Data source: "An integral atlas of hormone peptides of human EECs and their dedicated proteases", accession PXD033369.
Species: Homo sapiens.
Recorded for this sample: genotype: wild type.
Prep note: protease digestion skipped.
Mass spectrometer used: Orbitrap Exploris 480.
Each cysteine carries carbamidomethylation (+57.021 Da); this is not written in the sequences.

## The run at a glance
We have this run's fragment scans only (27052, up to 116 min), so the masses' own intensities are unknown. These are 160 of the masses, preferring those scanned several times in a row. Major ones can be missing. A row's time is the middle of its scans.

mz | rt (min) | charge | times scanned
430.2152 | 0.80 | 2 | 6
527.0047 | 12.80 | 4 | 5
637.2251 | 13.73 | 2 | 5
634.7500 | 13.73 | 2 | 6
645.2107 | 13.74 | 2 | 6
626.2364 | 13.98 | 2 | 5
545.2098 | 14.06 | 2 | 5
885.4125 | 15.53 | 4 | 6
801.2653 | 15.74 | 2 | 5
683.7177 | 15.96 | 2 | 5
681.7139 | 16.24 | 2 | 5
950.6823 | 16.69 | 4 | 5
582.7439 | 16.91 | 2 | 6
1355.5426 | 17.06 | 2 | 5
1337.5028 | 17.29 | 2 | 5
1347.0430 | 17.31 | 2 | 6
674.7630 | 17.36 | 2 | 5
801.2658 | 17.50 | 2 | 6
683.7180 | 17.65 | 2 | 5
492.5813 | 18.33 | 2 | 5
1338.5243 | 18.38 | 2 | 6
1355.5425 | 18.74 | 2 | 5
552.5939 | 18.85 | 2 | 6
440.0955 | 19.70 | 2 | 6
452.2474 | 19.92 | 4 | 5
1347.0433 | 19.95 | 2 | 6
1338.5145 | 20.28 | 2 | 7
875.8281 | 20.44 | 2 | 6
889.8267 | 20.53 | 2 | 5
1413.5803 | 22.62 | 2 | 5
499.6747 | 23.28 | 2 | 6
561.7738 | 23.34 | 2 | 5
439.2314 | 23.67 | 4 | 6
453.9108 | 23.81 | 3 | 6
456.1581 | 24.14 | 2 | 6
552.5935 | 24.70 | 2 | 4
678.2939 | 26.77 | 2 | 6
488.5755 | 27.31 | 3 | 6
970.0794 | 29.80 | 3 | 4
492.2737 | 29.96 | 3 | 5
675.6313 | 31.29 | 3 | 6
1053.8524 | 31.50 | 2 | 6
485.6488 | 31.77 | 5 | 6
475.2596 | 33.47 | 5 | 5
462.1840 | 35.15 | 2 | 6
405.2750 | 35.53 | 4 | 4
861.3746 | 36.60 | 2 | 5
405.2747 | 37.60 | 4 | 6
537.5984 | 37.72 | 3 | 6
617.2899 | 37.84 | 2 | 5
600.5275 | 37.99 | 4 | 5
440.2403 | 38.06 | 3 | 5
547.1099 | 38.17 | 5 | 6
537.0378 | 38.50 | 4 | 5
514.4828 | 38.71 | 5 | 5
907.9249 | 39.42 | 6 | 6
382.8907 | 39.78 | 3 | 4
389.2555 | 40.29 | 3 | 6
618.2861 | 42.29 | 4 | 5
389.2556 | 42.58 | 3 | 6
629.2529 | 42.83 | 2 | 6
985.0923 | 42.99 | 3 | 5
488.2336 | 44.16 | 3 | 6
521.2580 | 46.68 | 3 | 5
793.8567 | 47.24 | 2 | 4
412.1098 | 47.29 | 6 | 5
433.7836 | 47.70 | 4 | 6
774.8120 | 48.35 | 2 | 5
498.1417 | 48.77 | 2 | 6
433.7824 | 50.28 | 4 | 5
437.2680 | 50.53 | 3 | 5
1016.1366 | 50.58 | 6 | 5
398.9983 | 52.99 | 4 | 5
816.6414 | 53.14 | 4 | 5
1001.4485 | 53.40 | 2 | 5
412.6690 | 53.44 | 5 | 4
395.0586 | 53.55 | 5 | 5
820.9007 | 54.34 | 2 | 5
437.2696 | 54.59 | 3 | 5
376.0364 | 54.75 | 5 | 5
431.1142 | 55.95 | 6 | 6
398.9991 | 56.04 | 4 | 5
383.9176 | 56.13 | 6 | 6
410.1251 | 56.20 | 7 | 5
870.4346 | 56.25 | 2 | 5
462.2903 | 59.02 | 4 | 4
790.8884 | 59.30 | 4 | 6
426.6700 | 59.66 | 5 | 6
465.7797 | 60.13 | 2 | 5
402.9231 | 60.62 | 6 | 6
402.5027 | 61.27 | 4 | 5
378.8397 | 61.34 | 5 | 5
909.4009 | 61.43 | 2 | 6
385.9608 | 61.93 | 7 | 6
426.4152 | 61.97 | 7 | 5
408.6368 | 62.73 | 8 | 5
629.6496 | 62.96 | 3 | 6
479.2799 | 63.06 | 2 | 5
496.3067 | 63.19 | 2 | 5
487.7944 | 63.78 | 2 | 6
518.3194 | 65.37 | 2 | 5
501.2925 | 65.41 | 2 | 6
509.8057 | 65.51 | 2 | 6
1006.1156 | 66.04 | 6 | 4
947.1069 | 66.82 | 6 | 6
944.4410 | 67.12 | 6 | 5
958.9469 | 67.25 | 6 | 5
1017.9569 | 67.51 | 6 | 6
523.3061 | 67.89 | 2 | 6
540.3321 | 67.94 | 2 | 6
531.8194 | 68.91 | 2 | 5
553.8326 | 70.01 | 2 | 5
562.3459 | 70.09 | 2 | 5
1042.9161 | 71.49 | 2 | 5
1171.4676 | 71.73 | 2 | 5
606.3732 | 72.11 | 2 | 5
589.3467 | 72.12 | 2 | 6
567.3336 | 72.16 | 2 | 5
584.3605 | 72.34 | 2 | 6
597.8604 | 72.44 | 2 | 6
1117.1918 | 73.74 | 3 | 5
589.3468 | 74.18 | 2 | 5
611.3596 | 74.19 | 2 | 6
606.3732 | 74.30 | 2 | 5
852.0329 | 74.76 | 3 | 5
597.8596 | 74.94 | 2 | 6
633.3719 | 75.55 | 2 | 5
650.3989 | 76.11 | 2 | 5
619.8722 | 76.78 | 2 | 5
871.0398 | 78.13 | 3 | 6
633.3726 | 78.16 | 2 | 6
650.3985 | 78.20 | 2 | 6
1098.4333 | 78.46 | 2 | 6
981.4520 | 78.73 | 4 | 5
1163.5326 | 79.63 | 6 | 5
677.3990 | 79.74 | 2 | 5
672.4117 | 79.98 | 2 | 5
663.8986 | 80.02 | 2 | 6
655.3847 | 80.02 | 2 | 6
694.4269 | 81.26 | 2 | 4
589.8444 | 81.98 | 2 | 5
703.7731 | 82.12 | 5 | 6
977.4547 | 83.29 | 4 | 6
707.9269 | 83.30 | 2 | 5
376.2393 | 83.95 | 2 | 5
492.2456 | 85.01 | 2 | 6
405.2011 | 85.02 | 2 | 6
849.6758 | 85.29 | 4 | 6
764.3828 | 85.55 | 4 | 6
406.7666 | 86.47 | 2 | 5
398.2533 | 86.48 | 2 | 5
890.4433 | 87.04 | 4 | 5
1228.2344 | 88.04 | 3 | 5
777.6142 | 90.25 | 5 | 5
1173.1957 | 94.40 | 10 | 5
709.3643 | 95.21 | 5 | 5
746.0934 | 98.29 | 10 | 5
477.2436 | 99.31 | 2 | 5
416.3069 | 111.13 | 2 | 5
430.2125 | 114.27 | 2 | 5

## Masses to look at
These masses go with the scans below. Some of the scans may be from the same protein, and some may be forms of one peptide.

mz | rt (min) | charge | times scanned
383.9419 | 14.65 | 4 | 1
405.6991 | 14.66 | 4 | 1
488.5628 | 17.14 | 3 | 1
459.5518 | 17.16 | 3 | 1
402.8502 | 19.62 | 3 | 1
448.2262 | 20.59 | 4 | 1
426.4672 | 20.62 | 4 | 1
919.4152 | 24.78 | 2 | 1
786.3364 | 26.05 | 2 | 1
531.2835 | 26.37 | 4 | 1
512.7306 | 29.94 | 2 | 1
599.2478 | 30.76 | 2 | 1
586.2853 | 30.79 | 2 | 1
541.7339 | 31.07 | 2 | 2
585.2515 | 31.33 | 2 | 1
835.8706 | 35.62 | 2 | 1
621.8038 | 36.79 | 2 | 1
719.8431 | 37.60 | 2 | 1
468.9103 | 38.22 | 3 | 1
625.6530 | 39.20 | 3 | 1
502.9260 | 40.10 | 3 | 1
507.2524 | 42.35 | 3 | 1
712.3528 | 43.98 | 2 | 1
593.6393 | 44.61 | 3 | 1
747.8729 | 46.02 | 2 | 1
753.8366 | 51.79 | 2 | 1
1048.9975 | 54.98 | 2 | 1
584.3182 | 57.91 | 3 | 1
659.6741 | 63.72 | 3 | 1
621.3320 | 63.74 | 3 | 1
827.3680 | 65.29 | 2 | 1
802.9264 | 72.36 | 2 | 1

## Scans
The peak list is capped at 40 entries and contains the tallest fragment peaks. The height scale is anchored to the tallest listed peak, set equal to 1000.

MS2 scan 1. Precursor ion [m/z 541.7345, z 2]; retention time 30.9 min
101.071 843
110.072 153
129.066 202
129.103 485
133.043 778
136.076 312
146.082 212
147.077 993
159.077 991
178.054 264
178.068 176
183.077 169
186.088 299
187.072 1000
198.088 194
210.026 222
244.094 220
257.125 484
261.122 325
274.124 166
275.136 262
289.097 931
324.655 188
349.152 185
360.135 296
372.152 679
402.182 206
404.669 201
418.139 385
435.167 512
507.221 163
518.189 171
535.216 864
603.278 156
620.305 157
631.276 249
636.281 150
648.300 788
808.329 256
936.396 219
Call: DAGQYLCQAG
Probability: 99%
Protein: Polymeric immunoglobulin receptor (PIGR, P01833)
Labelled peaks: 101.071 imm. Q; 129.066 y2-18; 133.043 imm. C(cam); 136.076 imm. Y; 147.077 y2; 159.077 a2; 186.088 int GQ; 187.072 b2; 244.094 b3; 257.125 y3-18; 274.124 int LC; 275.136 y3; 289.097 int CQ; 349.152 int GQY; 360.135 int CQA; 372.152 b4; 402.182 int LCQ; 418.139 y4-17; 435.167 y4; 507.221 a5; 518.189 b5-17; 535.216 b5; 620.305 a6; 631.276 b6-17; 648.300 b6; 808.329 b7; 936.396 b8

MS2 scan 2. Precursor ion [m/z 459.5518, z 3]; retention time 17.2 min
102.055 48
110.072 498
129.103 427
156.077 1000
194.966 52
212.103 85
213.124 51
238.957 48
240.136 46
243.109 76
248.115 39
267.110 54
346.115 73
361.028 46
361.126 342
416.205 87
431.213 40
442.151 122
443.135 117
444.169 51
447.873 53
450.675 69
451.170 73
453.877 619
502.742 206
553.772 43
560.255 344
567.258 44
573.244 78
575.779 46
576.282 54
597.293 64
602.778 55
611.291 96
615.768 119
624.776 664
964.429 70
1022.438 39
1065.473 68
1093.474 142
Call: KEDAGRYLCGAH
Probability: 99%
Protein: Polymeric immunoglobulin receptor (PIGR, P01833)
Labelled peaks: 102.055 imm. E; 110.072 imm. H; 156.077 y1; 240.136 b2-18; 444.169 y4; 453.877 parent-17(3+); 502.742 y9(2+); 560.255 y10(2+); 567.258 b10-17(2+); 602.778 b11-17(2+); 611.291 b11(2+); 615.768 y11-18(2+); 624.776 y11(2+)

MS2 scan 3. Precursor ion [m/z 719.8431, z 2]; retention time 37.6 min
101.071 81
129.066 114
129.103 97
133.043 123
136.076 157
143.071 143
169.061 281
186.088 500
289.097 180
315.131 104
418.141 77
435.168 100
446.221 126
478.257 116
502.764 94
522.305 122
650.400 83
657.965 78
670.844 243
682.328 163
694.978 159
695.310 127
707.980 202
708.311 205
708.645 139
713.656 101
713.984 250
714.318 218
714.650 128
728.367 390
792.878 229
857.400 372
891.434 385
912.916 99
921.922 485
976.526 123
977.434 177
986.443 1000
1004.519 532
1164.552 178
Relative to scan 1, this peptide measures about 356.22 Da heavier. Shared peaks include scan 1's y4. Shifted by that mass: scan 1's b4 to 728.367 (b7 here), b5 to 891.434 (b8 here), b6 to 1004.519 (b9 here), b7 to 1164.552 (b10 here).
Call: RLSDAGQYLCQAG
Probability: 90%
Protein: Polymeric immunoglobulin receptor (PIGR, P01833)
Labelled peaks: 101.071 imm. Q; 129.066 y2-18; 133.043 imm. C(cam); 136.076 imm. Y; 418.141 y4-17; 435.168 y4; 446.221 b8(2+); 502.764 b9(2+); 682.328 b12(2+); 728.367 b7; 891.434 b8; 976.526 a9; 1004.519 b9; 1164.552 b10

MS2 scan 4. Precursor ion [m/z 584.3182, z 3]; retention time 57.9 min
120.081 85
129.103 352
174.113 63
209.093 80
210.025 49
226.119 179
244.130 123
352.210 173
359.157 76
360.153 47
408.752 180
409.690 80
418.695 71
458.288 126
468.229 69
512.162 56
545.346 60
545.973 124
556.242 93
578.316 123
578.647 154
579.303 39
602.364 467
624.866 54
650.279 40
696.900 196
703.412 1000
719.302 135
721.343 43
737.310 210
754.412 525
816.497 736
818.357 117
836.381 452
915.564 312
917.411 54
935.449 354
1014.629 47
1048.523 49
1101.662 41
Call: DKDGSFSVVITGLRKE
Probability: 99%
Protein: Polymeric immunoglobulin receptor (PIGR, P01833)
Labelled peaks: 120.081 imm. F; 226.119 b2-18; 244.130 b2; 352.210 y6(2+); 359.157 b3; 360.153 b7-18(2+); 408.752 y7(2+); 409.690 b8-18(2+); 418.695 b8(2+); 458.288 y8(2+); 468.229 b9(2+); 545.346 y4; 545.973 y15(3+); 578.316 parent-18(3+); 578.647 parent-17(3+); 602.364 y5; 624.866 y11(2+); 650.279 b6; 696.900 y13(2+); 703.412 y6; 719.302 b7-18; 737.310 b7; 754.412 y14(2+); 816.497 y7; 836.381 b8; 915.564 y8; 935.449 b9; 1014.629 y9; 1101.662 y10

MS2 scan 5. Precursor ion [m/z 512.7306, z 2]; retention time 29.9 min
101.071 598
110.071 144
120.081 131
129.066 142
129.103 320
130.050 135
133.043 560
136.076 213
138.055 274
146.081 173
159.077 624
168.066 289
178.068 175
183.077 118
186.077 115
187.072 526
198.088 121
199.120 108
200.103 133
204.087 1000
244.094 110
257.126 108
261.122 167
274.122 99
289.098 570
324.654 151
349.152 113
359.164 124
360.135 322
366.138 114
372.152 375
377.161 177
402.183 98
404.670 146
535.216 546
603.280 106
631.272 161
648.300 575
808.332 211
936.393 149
Relative to scan 1, this peptide measures about 58.01 Da lighter. The peaks in common include scan 1's b2, b3, b4, b5, b6, b7 and b8. Shifted by that mass: that scan's y4 to 377.161 (y3 here).
Call: DAGQYLCQA-(-0.98)
Probability: 99%
Protein: Polymeric immunoglobulin receptor (PIGR, P01833)
Labelled peaks: 101.071 imm. Q; 133.043 imm. C(cam); 136.076 imm. Y; 159.077 a2; 187.072 b2; 199.120 y2-18; 200.103 y2-17; 244.094 b3; 257.126 int AGQ; 349.152 int GQY; 360.135 y3-17; 372.152 b4; 377.161 y3; 402.183 int LCQ; 535.216 b5; 631.272 b6-17; 648.300 b6; 808.332 b7; 936.393 b8

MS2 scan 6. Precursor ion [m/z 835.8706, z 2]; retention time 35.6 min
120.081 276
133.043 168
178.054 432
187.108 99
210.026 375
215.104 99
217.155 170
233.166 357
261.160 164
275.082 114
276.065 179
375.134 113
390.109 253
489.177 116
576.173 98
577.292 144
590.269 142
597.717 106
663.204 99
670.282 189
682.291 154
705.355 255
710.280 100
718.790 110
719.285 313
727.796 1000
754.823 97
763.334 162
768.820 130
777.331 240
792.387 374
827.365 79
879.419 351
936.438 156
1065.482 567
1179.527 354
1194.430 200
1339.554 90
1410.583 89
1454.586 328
Call: FLCRQSSGENCDVV
Probability: 99%
Protein: Polymeric immunoglobulin receptor (PIGR, P01833)
Labelled peaks: 120.081 imm. F; 133.043 imm. C(cam); 187.108 int DV-28; 215.104 int DV; 217.155 y2; 233.166 a2; 261.160 b2; 275.082 int NC; 276.065 int CD; 375.134 int CDV; 390.109 int NCD; 489.177 int NCDV; 577.292 b4; 590.269 b10(2+); 670.282 b11(2+); 705.355 b5; 718.790 b12-18(2+); 719.285 b12-17(2+); 727.796 b12(2+); 768.820 b13-17(2+); 777.331 b13(2+); 792.387 b6; 879.419 b7; 936.438 b8; 1065.482 b9; 1179.527 b10; 1339.554 b11; 1410.583 y12; 1454.586 b12

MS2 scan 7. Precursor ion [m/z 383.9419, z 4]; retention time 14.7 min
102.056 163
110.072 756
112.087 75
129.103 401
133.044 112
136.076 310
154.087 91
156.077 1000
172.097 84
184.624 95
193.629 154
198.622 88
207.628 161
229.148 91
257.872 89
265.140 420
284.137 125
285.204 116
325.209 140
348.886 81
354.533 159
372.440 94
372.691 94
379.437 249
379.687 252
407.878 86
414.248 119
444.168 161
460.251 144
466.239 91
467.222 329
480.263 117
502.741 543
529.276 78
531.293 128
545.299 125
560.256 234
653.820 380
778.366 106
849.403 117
Against scan 2, the neutral mass is about 156.10 Da heavier. The peaks in common include that scan's y1, y4, y9(2+) and y10(2+).
Call: RKEDAGRYLCGAH
Probability: 99%
Protein: Polymeric immunoglobulin receptor (PIGR, P01833)
Labelled peaks: 102.056 imm. E; 110.072 imm. H; 112.087 imm. R-17; 133.044 imm. C(cam); 136.076 imm. Y; 156.077 y1; 198.622 b3-18(2+); 207.628 b3(2+); 265.140 b4(2+); 284.137 y3; 285.204 b2; 379.437 parent-18(4+); 379.687 parent-17(4+); 414.248 b3; 444.168 y4; 467.222 y8(2+); 502.741 y9(2+); 529.276 b4; 545.299 b9(2+); 560.256 y10(2+); 653.820 b11(2+)

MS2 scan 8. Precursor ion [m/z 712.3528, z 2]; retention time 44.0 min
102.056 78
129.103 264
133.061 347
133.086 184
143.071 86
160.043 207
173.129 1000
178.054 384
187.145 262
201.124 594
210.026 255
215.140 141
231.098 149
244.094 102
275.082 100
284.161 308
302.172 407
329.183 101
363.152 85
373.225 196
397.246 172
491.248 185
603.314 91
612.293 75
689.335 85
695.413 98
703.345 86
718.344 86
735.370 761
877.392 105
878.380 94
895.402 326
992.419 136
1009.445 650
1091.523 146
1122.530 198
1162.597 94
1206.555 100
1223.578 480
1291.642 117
Call: TVTINCPFKTEN
Probability: 99%
Protein: Polymeric immunoglobulin receptor (PIGR, P01833)
Labelled peaks: 102.056 imm. E; 133.061 y1; 173.129 a2; 187.145 int TI-28; 201.124 b2; 215.140 int TI; 231.098 int TE; 244.094 y2-18; 275.082 int NC; 284.161 b3-18; 302.172 b3; 329.183 int TIN; 363.152 y3; 373.225 int PFK; 397.246 b4-18; 491.248 y4; 603.314 int PFKTE; 612.293 y10(2+); 689.335 b6; 703.345 parent-18(2+); 718.344 y6-17; 735.370 y6; 877.392 y7-18; 878.380 y7-17; 895.402 y7; 992.419 y8-17; 1009.445 y8; 1122.530 y9; 1162.597 b10; 1206.555 y10-17; 1223.578 y10; 1291.642 b11

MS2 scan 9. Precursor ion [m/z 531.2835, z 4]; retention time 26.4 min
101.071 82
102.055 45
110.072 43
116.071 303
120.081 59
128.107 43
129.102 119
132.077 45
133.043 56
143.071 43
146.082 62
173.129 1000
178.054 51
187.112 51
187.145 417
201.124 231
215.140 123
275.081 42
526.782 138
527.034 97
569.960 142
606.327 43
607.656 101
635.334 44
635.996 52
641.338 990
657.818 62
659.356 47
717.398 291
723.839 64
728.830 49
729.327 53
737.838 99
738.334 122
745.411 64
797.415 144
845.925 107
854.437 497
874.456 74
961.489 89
Call: TVTINCPFKTENAQKRKS
Probability: 90%
Protein: Polymeric immunoglobulin receptor (PIGR, P01833)
Labelled peaks: 101.071 imm. Q; 102.055 imm. E; 120.081 imm. F; 133.043 imm. C(cam); 173.129 a2; 187.112 y3-17(2+); 187.145 int TI-28; 201.124 b2; 215.140 int TI; 275.081 int NC; 526.782 parent-18(4+); 527.034 parent-18(4+) isotope; 569.960 y14(3+); 607.656 y15(3+); 641.338 y16(3+); 717.398 y12(2+); 797.415 y13(2+); 845.925 y14-17(2+); 854.437 y14(2+)

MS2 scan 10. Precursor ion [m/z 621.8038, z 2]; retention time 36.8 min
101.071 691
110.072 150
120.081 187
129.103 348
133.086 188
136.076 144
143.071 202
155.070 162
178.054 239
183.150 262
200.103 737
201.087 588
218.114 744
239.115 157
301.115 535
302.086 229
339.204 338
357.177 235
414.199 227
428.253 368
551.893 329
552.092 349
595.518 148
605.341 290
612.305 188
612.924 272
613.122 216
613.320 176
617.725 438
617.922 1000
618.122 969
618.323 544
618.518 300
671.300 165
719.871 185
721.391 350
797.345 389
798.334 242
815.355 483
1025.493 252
Call: DGQLQEGSPIQA
Probability: 90%
Protein: Polymeric immunoglobulin receptor (PIGR, P01833)
Labelled peaks: 101.071 imm. Q; 200.103 y2-18; 201.087 y2-17; 218.114 y2; 301.115 b3; 339.204 int PIQ; 414.199 b4; 428.253 y4; 671.300 b6; 797.345 b8-18; 798.334 b8-17; 815.355 b8; 1025.493 b10

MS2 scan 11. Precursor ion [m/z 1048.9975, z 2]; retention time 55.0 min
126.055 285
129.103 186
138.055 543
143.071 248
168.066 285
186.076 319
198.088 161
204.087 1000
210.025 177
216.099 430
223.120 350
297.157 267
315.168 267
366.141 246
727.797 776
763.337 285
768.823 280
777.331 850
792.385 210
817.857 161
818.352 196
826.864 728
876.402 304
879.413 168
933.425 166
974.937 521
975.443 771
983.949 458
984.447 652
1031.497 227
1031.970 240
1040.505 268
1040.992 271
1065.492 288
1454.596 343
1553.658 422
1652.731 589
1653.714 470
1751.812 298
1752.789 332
Against scan 6, the neutral mass is about 426.25 Da heavier. Shared peaks include that scan's b6, b7, b9, b12, b12(2+) and b13(2+).
Call: FLCRQSSGENCDVVVNTL-(-0.98)
Probability: 99%
Protein: Polymeric immunoglobulin receptor (PIGR, P01833)
Labelled peaks: 198.088 int QS-18; 216.099 int QS; 297.157 int VNT-18; 315.168 int VNT; 727.797 b12(2+); 768.823 b13-17(2+); 777.331 b13(2+); 792.385 b6; 817.857 b14-18(2+); 818.352 b14-17(2+); 826.864 b14(2+); 876.402 b15(2+); 879.413 b7; 933.425 b16(2+); 974.937 b17-18(2+); 975.443 b17-17(2+); 983.949 b17(2+); 984.447 b17(2+) isotope; 1040.505 parent-17(2+); 1065.492 b9; 1454.596 b12; 1553.658 b13; 1652.731 b14; 1751.812 b15

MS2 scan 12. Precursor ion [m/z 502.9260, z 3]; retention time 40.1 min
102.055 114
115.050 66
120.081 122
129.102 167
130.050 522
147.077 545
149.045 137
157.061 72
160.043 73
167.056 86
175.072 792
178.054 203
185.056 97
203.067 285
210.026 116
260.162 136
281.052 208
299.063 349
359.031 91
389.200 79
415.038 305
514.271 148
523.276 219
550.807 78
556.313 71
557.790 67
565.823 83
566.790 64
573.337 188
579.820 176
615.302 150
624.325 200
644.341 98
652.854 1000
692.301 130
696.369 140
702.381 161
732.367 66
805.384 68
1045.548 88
Call: DSGFREIENKAIQ
Probability: 99%
Protein: Polymeric immunoglobulin receptor (PIGR, P01833)
Labelled peaks: 102.055 imm. E; 120.081 imm. F; 130.050 y1-17; 147.077 y1; 175.072 a2; 185.056 b2-18; 203.067 b2; 260.162 y2; 550.807 y9(2+); 556.313 y5-17; 573.337 y5; 615.302 b11-18(2+); 644.341 y11-17(2+); 652.854 y11(2+); 692.301 b6; 696.369 y12(2+); 702.381 y6; 805.384 b7

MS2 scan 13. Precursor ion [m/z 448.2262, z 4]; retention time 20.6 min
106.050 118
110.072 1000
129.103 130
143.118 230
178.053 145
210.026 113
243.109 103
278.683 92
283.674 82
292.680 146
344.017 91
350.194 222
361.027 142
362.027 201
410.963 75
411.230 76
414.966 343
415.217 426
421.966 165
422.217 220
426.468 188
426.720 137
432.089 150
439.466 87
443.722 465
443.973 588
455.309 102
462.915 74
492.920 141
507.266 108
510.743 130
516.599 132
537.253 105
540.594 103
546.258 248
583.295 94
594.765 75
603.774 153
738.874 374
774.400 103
Call: GLRKEDAGRYLCGAHS
Probability: 99%
Protein: Polymeric immunoglobulin receptor (PIGR, P01833)
Labelled peaks: 106.050 y1; 110.072 imm. H; 143.118 a2; 243.109 y2; 283.674 b5-18(2+); 292.680 b5(2+); 350.194 b6(2+); 443.722 parent-18(4+); 443.973 parent-17(4+); 455.309 b4; 492.920 b13(3+); 510.743 y9(2+); 516.599 b14(3+); 537.253 y10-18(2+); 540.594 y14(3+); 546.258 y10(2+); 594.765 y11-18(2+); 603.774 y11(2+); 738.874 b13(2+); 774.400 b14(2+)

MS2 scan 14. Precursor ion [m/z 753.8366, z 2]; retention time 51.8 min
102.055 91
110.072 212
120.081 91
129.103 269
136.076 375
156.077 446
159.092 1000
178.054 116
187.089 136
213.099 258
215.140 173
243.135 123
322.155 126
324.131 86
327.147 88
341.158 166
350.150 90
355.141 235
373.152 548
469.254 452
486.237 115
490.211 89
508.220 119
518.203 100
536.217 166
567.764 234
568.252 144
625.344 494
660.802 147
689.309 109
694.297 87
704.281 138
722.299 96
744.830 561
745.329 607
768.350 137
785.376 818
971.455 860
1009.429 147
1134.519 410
Call: EGWYWCGVKQGH
Probability: 99%
Protein: Polymeric immunoglobulin receptor (PIGR, P01833)
Labelled peaks: 102.055 a1; 110.072 imm. H; 136.076 imm. Y; 156.077 y1; 159.092 imm. W; 213.099 y2; 322.155 int WY-28; 324.131 y3-17; 341.158 y3; 350.150 int WY; 355.141 b3-18; 373.152 b3; 469.254 y4; 486.237 y8(2+); 508.220 a4; 518.203 b4-18; 536.217 b4; 567.764 y9(2+); 625.344 y6; 660.802 y10(2+); 689.309 y11(2+); 694.297 a5; 704.281 b5-18; 722.299 b5; 744.830 parent-18(2+); 745.329 parent-17(2+); 768.350 y7-17; 785.376 y7; 971.455 y8; 1134.519 y9

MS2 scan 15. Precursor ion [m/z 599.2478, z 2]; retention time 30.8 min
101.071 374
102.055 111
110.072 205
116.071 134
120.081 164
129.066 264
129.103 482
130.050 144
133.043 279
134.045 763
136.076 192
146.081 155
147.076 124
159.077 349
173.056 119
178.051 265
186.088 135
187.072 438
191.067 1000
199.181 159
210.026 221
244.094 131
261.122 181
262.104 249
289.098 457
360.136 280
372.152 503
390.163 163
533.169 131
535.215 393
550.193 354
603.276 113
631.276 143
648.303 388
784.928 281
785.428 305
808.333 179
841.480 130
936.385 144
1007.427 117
Against scan 1, the neutral mass is about 115.03 Da heavier. Recurring here: scan 1's b2, b3, b4, b5, b6, b7 and b8. Shifted by that mass: that scan's y2 to 262.104 (y3 here), y3 to 390.163 (y4 here), y4 to 550.193 (y5 here).
Call: DAGQYLCQAGD
Probability: 99%
Protein: Polymeric immunoglobulin receptor (PIGR, P01833)
Labelled peaks: 101.071 imm. Q; 129.066 int AG; 133.043 imm. C(cam); 134.045 y1; 136.076 imm. Y; 159.077 a2; 173.056 y2-18; 186.088 int GQ; 187.072 b2; 191.067 y2; 244.094 b3; 262.104 y3; 289.098 int CQ; 360.136 int CQA; 372.152 b4; 390.163 y4; 533.169 y5-17; 535.215 b5; 550.193 y5; 631.276 b6-17; 648.303 b6; 808.333 b7; 936.385 b8; 1007.427 b9

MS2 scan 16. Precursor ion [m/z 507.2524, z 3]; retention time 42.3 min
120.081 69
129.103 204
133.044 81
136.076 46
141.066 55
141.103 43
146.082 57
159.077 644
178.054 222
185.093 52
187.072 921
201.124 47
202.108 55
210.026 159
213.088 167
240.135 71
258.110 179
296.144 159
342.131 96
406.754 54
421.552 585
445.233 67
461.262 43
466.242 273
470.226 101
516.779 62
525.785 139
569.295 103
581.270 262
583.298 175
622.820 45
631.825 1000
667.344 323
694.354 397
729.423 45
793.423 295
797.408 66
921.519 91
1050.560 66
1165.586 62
Call: DAAPDEKVLDSGFR
Probability: 99%
Protein: Polymeric immunoglobulin receptor (PIGR, P01833)
Labelled peaks: 120.081 imm. F; 159.077 a2; 185.093 int PD-28; 187.072 b2; 213.088 int PD; 240.135 int AAP; 258.110 b3; 342.131 int PDE; 421.552 y11(3+); 445.233 y12(3+); 461.262 y8(2+); 466.242 y4; 470.226 int PDEK; 516.779 y9-18(2+); 525.785 y9(2+); 569.295 int PDEKV; 581.270 y5; 583.298 y10(2+); 622.820 y11-18(2+); 631.825 y11(2+); 667.344 y12(2+); 694.354 y6; 793.423 y7; 921.519 y8; 1050.560 y9; 1165.586 y10

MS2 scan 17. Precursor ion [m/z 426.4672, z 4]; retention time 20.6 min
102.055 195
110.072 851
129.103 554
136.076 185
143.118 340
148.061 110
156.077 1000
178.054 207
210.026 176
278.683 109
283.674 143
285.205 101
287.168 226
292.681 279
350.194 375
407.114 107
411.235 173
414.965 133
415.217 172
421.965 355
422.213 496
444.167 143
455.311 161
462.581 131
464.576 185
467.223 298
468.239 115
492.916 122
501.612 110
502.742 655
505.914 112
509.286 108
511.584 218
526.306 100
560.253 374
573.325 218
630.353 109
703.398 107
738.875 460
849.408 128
Compared with scan 13, this peptide measures about 87.04 Da lighter. Recurring here: scan 13's b4, b5(2+), b6(2+), b13(2+) and b13(3+). Moved by the same mass, divided by the ion's charge: scan 13's y2 to 156.077 (y1 here), y9(2+) to 467.223 (y8(2+) here), y10(2+) to 502.742 (y9(2+) here), y11(2+) to 560.253 (y10(2+) here), y14(3+) to 511.584 (y13(3+) here).
Call: GLRKEDAGRYLCGAH
Probability: 99%
Protein: Polymeric immunoglobulin receptor (PIGR, P01833)
Labelled peaks: 102.055 imm. E; 110.072 imm. H; 136.076 imm. Y; 143.118 a2; 156.077 y1; 283.674 b5-18(2+); 285.205 int RK; 292.681 b5(2+); 350.194 b6(2+); 421.965 parent-18(4+); 422.213 parent-17(4+); 444.167 y4; 455.311 b4; 467.223 y8(2+); 492.916 b13(3+); 502.742 y9(2+); 511.584 y13(3+); 560.253 y10(2+); 630.353 b11(2+); 738.875 b13(2+)

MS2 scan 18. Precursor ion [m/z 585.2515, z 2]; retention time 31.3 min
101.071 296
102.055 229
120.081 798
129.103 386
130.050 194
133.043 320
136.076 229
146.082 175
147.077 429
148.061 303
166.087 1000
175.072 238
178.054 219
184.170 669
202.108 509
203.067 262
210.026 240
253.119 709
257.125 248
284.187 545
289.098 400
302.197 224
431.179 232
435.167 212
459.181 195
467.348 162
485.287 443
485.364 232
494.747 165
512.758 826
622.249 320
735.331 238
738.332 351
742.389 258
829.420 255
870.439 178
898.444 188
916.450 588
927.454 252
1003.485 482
Against scan 1, this peptide measures about 87.03 Da heavier. Recurring here: that scan's y2 and y4. Shifted by that mass: scan 1's b4 to 459.181 (b5 here), b5 to 622.249 (b6 here), b6 to 735.331 (b7 here).
Call: SDAGQYLCQAG
Probability: 90%
Protein: Polymeric immunoglobulin receptor (PIGR, P01833)
Labelled peaks: 101.071 imm. Q; 133.043 imm. C(cam); 136.076 imm. Y; 147.077 y2; 175.072 a2; 203.067 b2; 257.125 y3-18; 435.167 y4; 459.181 b5; 622.249 b6; 735.331 b7

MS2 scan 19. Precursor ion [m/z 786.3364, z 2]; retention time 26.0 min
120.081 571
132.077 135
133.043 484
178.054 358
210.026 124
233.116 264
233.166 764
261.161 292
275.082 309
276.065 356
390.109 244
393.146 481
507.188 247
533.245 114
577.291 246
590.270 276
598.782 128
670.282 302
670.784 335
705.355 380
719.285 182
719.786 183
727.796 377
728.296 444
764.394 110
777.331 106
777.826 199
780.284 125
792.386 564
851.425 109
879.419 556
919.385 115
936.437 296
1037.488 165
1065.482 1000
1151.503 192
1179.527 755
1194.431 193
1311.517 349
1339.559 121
Compared with scan 6, this peptide measures about 99.07 Da lighter. Recurring here: that scan's b7, b8, b9, b10, b10(2+), b11, b11(2+) and b12(2+). Shifted by that mass: that scan's y12 to 1311.517 (y11 here).
Call: FLCRQSSGENCDV
Probability: 99%
Protein: Polymeric immunoglobulin receptor (PIGR, P01833)
Labelled peaks: 120.081 imm. F; 133.043 imm. C(cam); 233.116 y2; 233.166 a2; 261.161 b2; 275.082 int NC; 276.065 int CD; 390.109 int NCD; 393.146 y3; 507.188 y4; 533.245 b9(2+); 577.291 b4; 590.270 b10(2+); 670.282 b11(2+); 670.784 b11(2+) isotope; 705.355 b5; 719.285 b12-17(2+); 719.786 b12-17(2+) isotope; 727.796 b12(2+); 728.296 b12(2+) isotope; 764.394 a6; 777.331 parent-18(2+); 777.826 parent-17(2+); 780.284 y7; 792.386 b6; 851.425 a7; 879.419 b7; 936.437 b8; 1037.488 a9; 1065.482 b9; 1179.527 b10; 1311.517 y11; 1339.559 b11

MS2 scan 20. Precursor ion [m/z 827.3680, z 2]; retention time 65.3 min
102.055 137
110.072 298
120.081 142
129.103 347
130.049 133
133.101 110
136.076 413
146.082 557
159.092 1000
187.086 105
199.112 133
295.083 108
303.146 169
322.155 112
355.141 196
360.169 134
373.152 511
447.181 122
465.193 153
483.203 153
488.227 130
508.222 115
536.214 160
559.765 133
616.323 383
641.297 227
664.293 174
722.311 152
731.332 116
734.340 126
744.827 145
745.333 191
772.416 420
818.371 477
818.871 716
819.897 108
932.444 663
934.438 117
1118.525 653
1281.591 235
Compared with scan 14, the neutral mass is about 147.06 Da heavier. The peaks in common include scan 14's b3 and b4. Shifted by that mass: scan 14's y1 to 303.146 (y2 here), y2 to 360.169 (y3 here), y3 to 488.227 (y4 here), y4 to 616.323 (y5 here), y6 to 772.416 (y7 here).
Call: EGWYWCGVKQGHF
Probability: 99%
Protein: Polymeric immunoglobulin receptor (PIGR, P01833)
Labelled peaks: 102.055 a1; 110.072 imm. H; 120.081 imm. F; 136.076 imm. Y; 159.092 imm. W; 303.146 y2; 355.141 b3-18; 360.169 y3; 373.152 b3; 488.227 y4; 508.222 a4; 536.214 b4; 559.765 y9(2+); 616.323 y5; 641.297 y10(2+); 734.340 y11(2+); 744.827 b12(2+); 745.333 b12(2+) isotope; 772.416 y7; 818.371 parent-18(2+); 818.871 parent-18(2+) isotope; 932.444 y8; 1118.525 y9; 1281.591 y10

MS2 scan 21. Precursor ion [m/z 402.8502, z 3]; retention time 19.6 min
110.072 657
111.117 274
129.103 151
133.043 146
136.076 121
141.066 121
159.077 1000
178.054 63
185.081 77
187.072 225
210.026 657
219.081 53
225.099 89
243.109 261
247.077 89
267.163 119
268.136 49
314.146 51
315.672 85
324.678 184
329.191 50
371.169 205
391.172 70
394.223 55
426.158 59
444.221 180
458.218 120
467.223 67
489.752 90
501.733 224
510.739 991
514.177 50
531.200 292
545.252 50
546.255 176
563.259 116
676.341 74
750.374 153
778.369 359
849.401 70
Against scan 13, the neutral mass is about 583.35 Da lighter. The peaks in common include scan 13's y2, y9(2+) and y10(2+).
Call: DAGRYLCGAHS
Probability: 99%
Protein: Polymeric immunoglobulin receptor (PIGR, P01833)
Labelled peaks: 110.072 imm. H; 133.043 imm. C(cam); 136.076 imm. Y; 159.077 a2; 187.072 b2; 225.099 y2-18; 243.109 y2; 314.146 y3; 371.169 y4; 426.158 int CGAH; 501.733 y9-18(2+); 510.739 y9(2+); 531.200 y5; 545.252 b5-18; 546.255 y10(2+); 563.259 b5; 676.341 b6

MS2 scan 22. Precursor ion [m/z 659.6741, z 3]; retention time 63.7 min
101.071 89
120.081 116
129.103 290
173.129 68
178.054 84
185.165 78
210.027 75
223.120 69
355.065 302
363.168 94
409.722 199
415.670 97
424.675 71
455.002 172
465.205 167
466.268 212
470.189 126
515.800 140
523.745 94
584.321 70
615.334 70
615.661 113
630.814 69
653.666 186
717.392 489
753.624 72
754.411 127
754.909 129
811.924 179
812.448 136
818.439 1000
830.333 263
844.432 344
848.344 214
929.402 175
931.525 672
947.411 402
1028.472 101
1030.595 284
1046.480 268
Call: (-17.03)-QDKDGSFSVVITGLRKED
Probability: 90%
Protein: Polymeric immunoglobulin receptor (PIGR, P01833)
Labelled peaks: 101.071 imm. Q; 120.081 imm. F; 409.722 y7(2+); 415.670 b8-18(2+); 424.675 b8(2+); 465.205 b9-18(2+); 466.268 y8(2+); 470.189 b4; 515.800 y9(2+); 523.745 b10(2+); 584.321 y16(3+); 630.814 b12(2+); 653.666 parent-18(3+); 717.392 y6; 754.411 y14(2+); 754.909 y14(2+) isotope; 811.924 y15(2+); 818.439 y7; 830.333 b8-18; 848.344 b8; 929.402 b9-18; 931.525 y8; 947.411 b9; 1028.472 b10-18; 1030.595 y9; 1046.480 b10

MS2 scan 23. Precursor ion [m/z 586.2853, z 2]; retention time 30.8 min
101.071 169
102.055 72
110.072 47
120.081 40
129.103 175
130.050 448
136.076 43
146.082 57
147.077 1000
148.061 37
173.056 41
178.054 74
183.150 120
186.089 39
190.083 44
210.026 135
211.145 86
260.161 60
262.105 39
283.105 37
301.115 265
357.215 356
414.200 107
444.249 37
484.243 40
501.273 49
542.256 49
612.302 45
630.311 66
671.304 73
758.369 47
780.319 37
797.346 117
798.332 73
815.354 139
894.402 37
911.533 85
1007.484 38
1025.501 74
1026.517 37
Compared with scan 10, the neutral mass is about 71.04 Da lighter. Shared peaks include scan 10's b3, b4, b6, b8 and b10. Moved by the same mass: scan 10's y2 to 147.077 (y1 here), y4 to 357.215 (y3 here).
Call: DGQLQEGSPIQ
Probability: 99%
Protein: Polymeric immunoglobulin receptor (PIGR, P01833)
Labelled peaks: 101.071 imm. Q; 102.055 imm. E; 130.050 y1-17; 147.077 y1; 173.056 b2; 183.150 int PI-28; 186.089 int GQ; 211.145 int PI; 260.161 y2; 283.105 b3-18; 301.115 b3; 357.215 y3; 414.200 b4; 444.249 y4; 484.243 y5-17; 501.273 y5; 542.256 b5; 612.302 y6-18; 630.311 y6; 671.304 b6; 758.369 y7; 797.346 b8-18; 798.332 b8-17; 815.354 b8; 894.402 b9-18; 1007.484 b10-18; 1025.501 b10

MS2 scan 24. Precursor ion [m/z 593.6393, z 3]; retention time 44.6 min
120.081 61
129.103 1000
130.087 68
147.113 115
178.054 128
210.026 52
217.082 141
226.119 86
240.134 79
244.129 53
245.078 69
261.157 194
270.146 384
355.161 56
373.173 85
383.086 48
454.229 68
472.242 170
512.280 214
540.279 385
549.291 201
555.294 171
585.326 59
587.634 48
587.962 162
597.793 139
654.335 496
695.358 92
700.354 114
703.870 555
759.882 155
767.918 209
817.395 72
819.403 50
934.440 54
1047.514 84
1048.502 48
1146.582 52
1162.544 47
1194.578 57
Call: DEKVLDSGFREIENK
Probability: 99%
Protein: Polymeric immunoglobulin receptor (PIGR, P01833)
Labelled peaks: 120.081 imm. F; 129.103 y1-18; 130.087 y1-17; 147.113 y1; 217.082 a2; 244.129 y2-17; 245.078 b2; 261.157 y2; 355.161 b3-18; 373.173 b3; 454.229 b4-18; 472.242 b4; 512.280 y13(3+); 540.279 y9(2+); 555.294 y14(3+); 585.326 b5; 587.634 parent-18(3+); 587.962 parent-17(3+); 597.793 y10(2+); 654.335 y11(2+); 695.358 b12(2+); 700.354 b6; 703.870 y12(2+); 759.882 b13(2+); 767.918 y13(2+); 1194.578 y10

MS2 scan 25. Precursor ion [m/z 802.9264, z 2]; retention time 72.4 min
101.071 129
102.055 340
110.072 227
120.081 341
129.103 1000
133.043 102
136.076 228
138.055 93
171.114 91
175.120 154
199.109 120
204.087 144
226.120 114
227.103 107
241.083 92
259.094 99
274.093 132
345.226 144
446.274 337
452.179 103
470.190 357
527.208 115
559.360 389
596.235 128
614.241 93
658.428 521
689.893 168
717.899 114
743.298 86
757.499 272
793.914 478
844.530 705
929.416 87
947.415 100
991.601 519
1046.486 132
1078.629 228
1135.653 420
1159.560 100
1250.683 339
Relative to scan 22, this peptide measures about 372.16 Da lighter. Recurring here: that scan's b4, b9 and b10. Moved by the same mass: scan 22's y6 to 345.226 (y3 here), y7 to 446.274 (y4 here), y8 to 559.360 (y5 here), y9 to 658.428 (y6 here).
Call: (-17.03)-QDKDGSFSVVITGLR
Probability: 90%
Protein: Polymeric immunoglobulin receptor (PIGR, P01833)
Labelled peaks: 101.071 imm. Q; 120.081 imm. F; 171.114 int GL; 175.120 y1; 345.226 y3; 446.274 y4; 452.179 b4-18; 470.190 b4; 527.208 b5; 559.360 y5; 596.235 b6-18; 614.241 b6; 658.428 y6; 689.893 y13(2+); 743.298 b7-18; 757.499 y7; 793.914 parent-18(2+); 844.530 y8; 947.415 b9; 991.601 y9; 1046.486 b10; 1078.629 y10; 1135.653 y11; 1159.560 b11; 1250.683 y12

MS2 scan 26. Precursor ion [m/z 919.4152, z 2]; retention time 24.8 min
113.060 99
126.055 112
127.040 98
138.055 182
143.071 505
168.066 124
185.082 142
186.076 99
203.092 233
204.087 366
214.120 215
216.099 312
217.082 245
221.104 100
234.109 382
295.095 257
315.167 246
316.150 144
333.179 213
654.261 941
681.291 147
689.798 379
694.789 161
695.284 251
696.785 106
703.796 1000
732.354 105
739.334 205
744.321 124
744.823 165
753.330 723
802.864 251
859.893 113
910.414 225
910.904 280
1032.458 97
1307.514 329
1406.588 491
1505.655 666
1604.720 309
Call: LCRQSSGENCDVVVNT
Probability: 90%
Protein: Polymeric immunoglobulin receptor (PIGR, P01833)
Labelled peaks: 214.120 int VN; 216.099 y2-18; 217.082 y2-17; 234.109 y2; 315.167 y3-18; 316.150 y3-17; 333.179 y3; 654.261 b11(2+); 694.789 b12-18(2+); 695.284 b12-17(2+); 703.796 b12(2+); 732.354 b6; 744.321 b13-18(2+); 744.823 b13-17(2+); 753.330 b13(2+); 802.864 b14(2+); 859.893 b15(2+); 910.414 parent-18(2+); 910.904 parent-17(2+); 1032.458 b9; 1307.514 b11; 1406.588 b12; 1505.655 b13; 1604.720 b14

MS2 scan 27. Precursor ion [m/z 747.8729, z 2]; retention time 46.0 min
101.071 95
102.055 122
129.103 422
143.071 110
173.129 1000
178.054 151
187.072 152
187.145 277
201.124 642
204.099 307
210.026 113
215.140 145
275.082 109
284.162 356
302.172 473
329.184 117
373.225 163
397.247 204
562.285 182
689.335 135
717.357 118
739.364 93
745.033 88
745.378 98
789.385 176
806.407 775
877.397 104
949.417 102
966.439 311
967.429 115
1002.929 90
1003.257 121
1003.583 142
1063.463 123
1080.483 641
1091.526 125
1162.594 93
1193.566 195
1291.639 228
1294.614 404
Relative to scan 8, this peptide measures about 71.04 Da heavier. Shared peaks include that scan's b2, b3, b6, b10 and b11. Moved by the same mass: scan 8's y1 to 204.099 (y2 here), y4 to 562.285 (y5 here), y6 to 806.407 (y7 here), y7 to 966.439 (y8 here), y8 to 1080.483 (y9 here).
Call: TVTINCPFKTENA
Probability: 99%
Protein: Polymeric immunoglobulin receptor (PIGR, P01833)
Labelled peaks: 102.055 imm. E; 173.129 a2; 187.072 y2-17; 187.145 int TI-28; 201.124 b2; 204.099 y2; 215.140 int TI; 275.082 int NC; 284.162 b3-18; 302.172 b3; 329.184 int TIN; 373.225 int PFK; 397.247 b4-18; 562.285 y5; 689.335 b6; 717.357 int PFKTEN; 789.385 y7-17; 806.407 y7; 949.417 y8-17; 966.439 y8; 1063.463 y9-17; 1080.483 y9; 1162.594 b10; 1193.566 y10; 1291.639 b11; 1294.614 y11

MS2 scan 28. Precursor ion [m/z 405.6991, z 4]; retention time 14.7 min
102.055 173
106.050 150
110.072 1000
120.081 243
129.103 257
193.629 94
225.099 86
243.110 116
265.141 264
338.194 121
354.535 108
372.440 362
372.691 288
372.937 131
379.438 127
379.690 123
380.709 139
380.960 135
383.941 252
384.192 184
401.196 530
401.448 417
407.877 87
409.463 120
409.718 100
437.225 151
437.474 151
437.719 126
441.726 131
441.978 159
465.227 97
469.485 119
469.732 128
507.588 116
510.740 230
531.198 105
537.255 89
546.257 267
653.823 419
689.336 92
Relative to scan 7, the neutral mass is about 87.03 Da heavier. Recurring here: scan 7's b4(2+) and b11(2+). Moved by the same mass, divided by the ion's charge: that scan's y1 to 243.110 (y2 here), y4 to 531.198 (y5 here), y8(2+) to 510.740 (y9(2+) here), y9(2+) to 546.257 (y10(2+) here).
Call: RKEDAGRYLCGAHS
Probability: 90%
Protein: Polymeric immunoglobulin receptor (PIGR, P01833)
Labelled peaks: 102.055 imm. E; 106.050 y1; 110.072 imm. H; 225.099 y2-18; 243.110 y2; 265.141 b4(2+); 401.196 parent-18(4+); 401.448 parent-18(4+) isotope; 510.740 y9(2+); 531.198 y5; 537.255 y10-18(2+); 546.257 y10(2+); 653.823 b11(2+); 689.336 b12(2+)

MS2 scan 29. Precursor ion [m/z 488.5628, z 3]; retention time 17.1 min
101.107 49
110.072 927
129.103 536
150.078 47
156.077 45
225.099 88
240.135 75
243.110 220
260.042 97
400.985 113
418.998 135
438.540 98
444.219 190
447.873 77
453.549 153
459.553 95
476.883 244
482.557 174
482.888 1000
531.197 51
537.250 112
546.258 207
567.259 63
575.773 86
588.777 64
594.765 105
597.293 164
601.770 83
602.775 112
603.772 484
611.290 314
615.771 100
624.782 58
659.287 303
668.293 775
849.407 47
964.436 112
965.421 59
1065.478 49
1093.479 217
Against scan 2, the neutral mass is about 87.03 Da heavier. Recurring here: scan 2's b11(2+). Moved by the same mass, divided by the ion's charge: that scan's y1 to 243.110 (y2 here), y4 to 531.197 (y5 here), y9(2+) to 546.258 (y10(2+) here), y10(2+) to 603.772 (y11(2+) here), y11(2+) to 668.293 (y12(2+) here).
Call: KEDAGRYLCGAHS
Probability: 99%
Protein: Polymeric immunoglobulin receptor (PIGR, P01833)
Labelled peaks: 101.107 a1; 110.072 imm. H; 225.099 y2-18; 240.135 b2-18; 243.110 y2; 482.557 parent-18(3+); 482.888 parent-17(3+); 531.197 y5; 537.250 y10-18(2+); 546.258 y10(2+); 567.259 b10-17(2+); 575.773 b10(2+); 594.765 y11-18(2+); 602.775 b11-17(2+); 603.772 y11(2+); 611.290 b11(2+); 659.287 y12-18(2+); 668.293 y12(2+)

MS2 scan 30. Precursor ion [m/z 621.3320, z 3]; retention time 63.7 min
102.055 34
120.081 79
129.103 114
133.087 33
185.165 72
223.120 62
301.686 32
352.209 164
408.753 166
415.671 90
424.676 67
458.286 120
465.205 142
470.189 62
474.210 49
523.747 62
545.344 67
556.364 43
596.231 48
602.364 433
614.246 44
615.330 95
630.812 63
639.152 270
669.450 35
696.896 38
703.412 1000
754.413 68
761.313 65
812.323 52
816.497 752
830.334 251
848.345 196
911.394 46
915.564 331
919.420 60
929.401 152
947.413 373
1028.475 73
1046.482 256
Compared with scan 22, this peptide measures about 115.03 Da lighter. Shared peaks include that scan's b4, b8, b8(2+), b9, b10, b10(2+) and b12(2+). Shifted by that mass, divided by the ion's charge: that scan's y6 to 602.364 (y5 here), y7 to 703.412 (y6 here), y7(2+) to 352.209 (y6(2+) here), y8 to 816.497 (y7 here), y8(2+) to 408.753 (y7(2+) here).
Call: (-17.03)-QDKDGSFSVVITGLRKE
Probability: 99%
Protein: Polymeric immunoglobulin receptor (PIGR, P01833)
Labelled peaks: 102.055 imm. E; 120.081 imm. F; 301.686 y5(2+); 352.209 y6(2+); 408.753 y7(2+); 415.671 b8-18(2+); 424.676 b8(2+); 458.286 y8(2+); 465.205 b9-18(2+); 470.189 b4; 474.210 b9(2+); 523.747 b10(2+); 545.344 y4; 596.231 b6-18; 602.364 y5; 614.246 b6; 615.330 parent-18(3+); 630.812 b12(2+); 696.896 y13(2+); 703.412 y6; 754.413 y14(2+); 761.313 b7; 816.497 y7; 830.334 b8-18; 848.345 b8; 915.564 y8; 919.420 a9; 929.401 b9-18; 947.413 b9; 1028.475 b10-18; 1046.482 b10

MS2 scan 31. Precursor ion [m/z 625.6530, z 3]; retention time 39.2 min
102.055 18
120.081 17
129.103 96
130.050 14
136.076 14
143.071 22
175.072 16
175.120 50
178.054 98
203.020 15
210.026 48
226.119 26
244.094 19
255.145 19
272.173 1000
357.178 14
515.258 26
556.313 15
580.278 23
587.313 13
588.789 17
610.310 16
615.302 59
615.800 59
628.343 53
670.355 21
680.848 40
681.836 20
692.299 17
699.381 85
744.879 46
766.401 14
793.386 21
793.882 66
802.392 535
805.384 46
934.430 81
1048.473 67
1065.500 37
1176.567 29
Compared with scan 12, the neutral mass is about 368.18 Da heavier. Shared peaks include that scan's b6 and b7. Moved by the same mass: scan 12's y1 to 515.258 (y4 here), y2 to 628.343 (y5 here).
Call: DSGFREIENKAIQDPR
Probability: 99%
Protein: Polymeric immunoglobulin receptor (PIGR, P01833)
Labelled peaks: 102.055 imm. E; 120.081 imm. F; 175.072 a2; 175.120 y1; 244.094 int EN; 255.145 y2-17; 272.173 y2; 357.178 int IEN; 515.258 y4; 580.278 b10-17(2+); 587.313 y15(3+); 588.789 b10(2+); 615.302 b11-18(2+); 615.800 b11-18(2+) isotope; 628.343 y5; 680.848 b12(2+); 692.299 b6; 699.381 y6; 744.879 b13(2+); 793.386 b14-18(2+); 793.882 b14-17(2+); 802.392 b14(2+); 805.384 b7; 934.430 b8; 1048.473 b9; 1176.567 b10

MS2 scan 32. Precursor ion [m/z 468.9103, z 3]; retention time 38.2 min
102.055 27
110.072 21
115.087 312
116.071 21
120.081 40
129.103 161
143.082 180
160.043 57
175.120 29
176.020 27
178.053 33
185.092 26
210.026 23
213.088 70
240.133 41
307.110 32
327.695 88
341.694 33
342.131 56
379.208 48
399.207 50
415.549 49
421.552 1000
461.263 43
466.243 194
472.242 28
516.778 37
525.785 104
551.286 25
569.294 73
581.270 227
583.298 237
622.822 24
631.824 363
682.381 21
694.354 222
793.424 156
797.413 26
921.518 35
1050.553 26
Compared with scan 16, this peptide measures about 115.03 Da lighter. Shared peaks include scan 16's y7, y8, y8(2+), y9, y9(2+), y10(2+), y11(2+) and y11(3+). Shifted by that mass: that scan's b3 to 143.082 (b2 here).
Call: AAPDEKVLDSGFR
Probability: 99%
Protein: Polymeric immunoglobulin receptor (PIGR, P01833)
Labelled peaks: 102.055 imm. E; 115.087 a2; 120.081 imm. F; 143.082 b2; 175.120 y1; 185.092 int PD-28; 213.088 int PD; 240.133 b3; 342.131 int PDE; 379.208 y3; 421.552 y11(3+); 461.263 y8(2+); 466.243 y4; 472.242 int DEKV; 516.778 y9-18(2+); 525.785 y9(2+); 569.294 int PDEKV; 581.270 y5; 583.298 y10(2+); 622.822 y11-18(2+); 631.824 y11(2+); 682.381 int PDEKVL; 694.354 y6; 793.424 y7; 921.518 y8; 1050.553 y9

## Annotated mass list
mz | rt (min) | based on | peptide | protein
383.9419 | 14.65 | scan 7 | RKEDAGRYLCGAH | PIGR
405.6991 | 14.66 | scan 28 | RKEDAGRYLCGAHS | PIGR
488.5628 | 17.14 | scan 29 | KEDAGRYLCGAHS | PIGR
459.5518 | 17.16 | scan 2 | KEDAGRYLCGAH | PIGR
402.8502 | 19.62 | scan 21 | DAGRYLCGAHS | PIGR
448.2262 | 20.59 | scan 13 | GLRKEDAGRYLCGAHS | PIGR
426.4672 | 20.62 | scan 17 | GLRKEDAGRYLCGAH | PIGR
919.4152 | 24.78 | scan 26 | LCRQSSGENCDVVVNT | PIGR
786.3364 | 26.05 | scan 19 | FLCRQSSGENCDV | PIGR
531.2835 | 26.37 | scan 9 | TVTINCPFKTENAQKRKS | PIGR
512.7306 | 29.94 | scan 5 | DAGQYLCQA-(-0.98) | PIGR
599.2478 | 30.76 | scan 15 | DAGQYLCQAGD | PIGR
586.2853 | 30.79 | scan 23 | DGQLQEGSPIQ | PIGR
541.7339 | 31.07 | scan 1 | DAGQYLCQAG | PIGR
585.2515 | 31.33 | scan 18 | SDAGQYLCQAG | PIGR
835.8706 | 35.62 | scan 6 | FLCRQSSGENCDVV | PIGR
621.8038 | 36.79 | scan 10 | DGQLQEGSPIQA | PIGR
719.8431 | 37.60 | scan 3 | RLSDAGQYLCQAG | PIGR
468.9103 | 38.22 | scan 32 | AAPDEKVLDSGFR | PIGR
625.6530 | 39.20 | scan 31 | DSGFREIENKAIQDPR | PIGR
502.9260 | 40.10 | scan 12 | DSGFREIENKAIQ | PIGR
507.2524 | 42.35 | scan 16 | DAAPDEKVLDSGFR | PIGR
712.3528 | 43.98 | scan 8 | TVTINCPFKTEN | PIGR
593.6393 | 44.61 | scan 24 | DEKVLDSGFREIENK | PIGR
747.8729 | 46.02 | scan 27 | TVTINCPFKTENA | PIGR
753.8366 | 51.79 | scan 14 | EGWYWCGVKQGH | PIGR
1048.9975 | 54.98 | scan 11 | FLCRQSSGENCDVVVNTL-(-0.98) | PIGR
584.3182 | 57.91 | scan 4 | DKDGSFSVVITGLRKE | PIGR
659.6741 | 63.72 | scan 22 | (-17.03)-QDKDGSFSVVITGLRKED | PIGR
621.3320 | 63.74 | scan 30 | (-17.03)-QDKDGSFSVVITGLRKE | PIGR
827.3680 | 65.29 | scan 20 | EGWYWCGVKQGHF | PIGR
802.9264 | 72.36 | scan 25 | (-17.03)-QDKDGSFSVVITGLR | PIGR

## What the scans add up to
- Scans 1, 2, 3, 4, 5, 6, 7, 8, 9, 10, 11, 12, 13, 14, 15, 16, 17, 18, 19, 20, 21, 22, 23, 24, 25, 26, 27, 28, 29, 30, 31 and 32: 32 peptides of Polymeric immunoglobulin receptor (PIGR, P01833). These scans cover residues 147-164, 211-224, 269-286, 302-341, 539-551 and 579-603 of its 764 residues.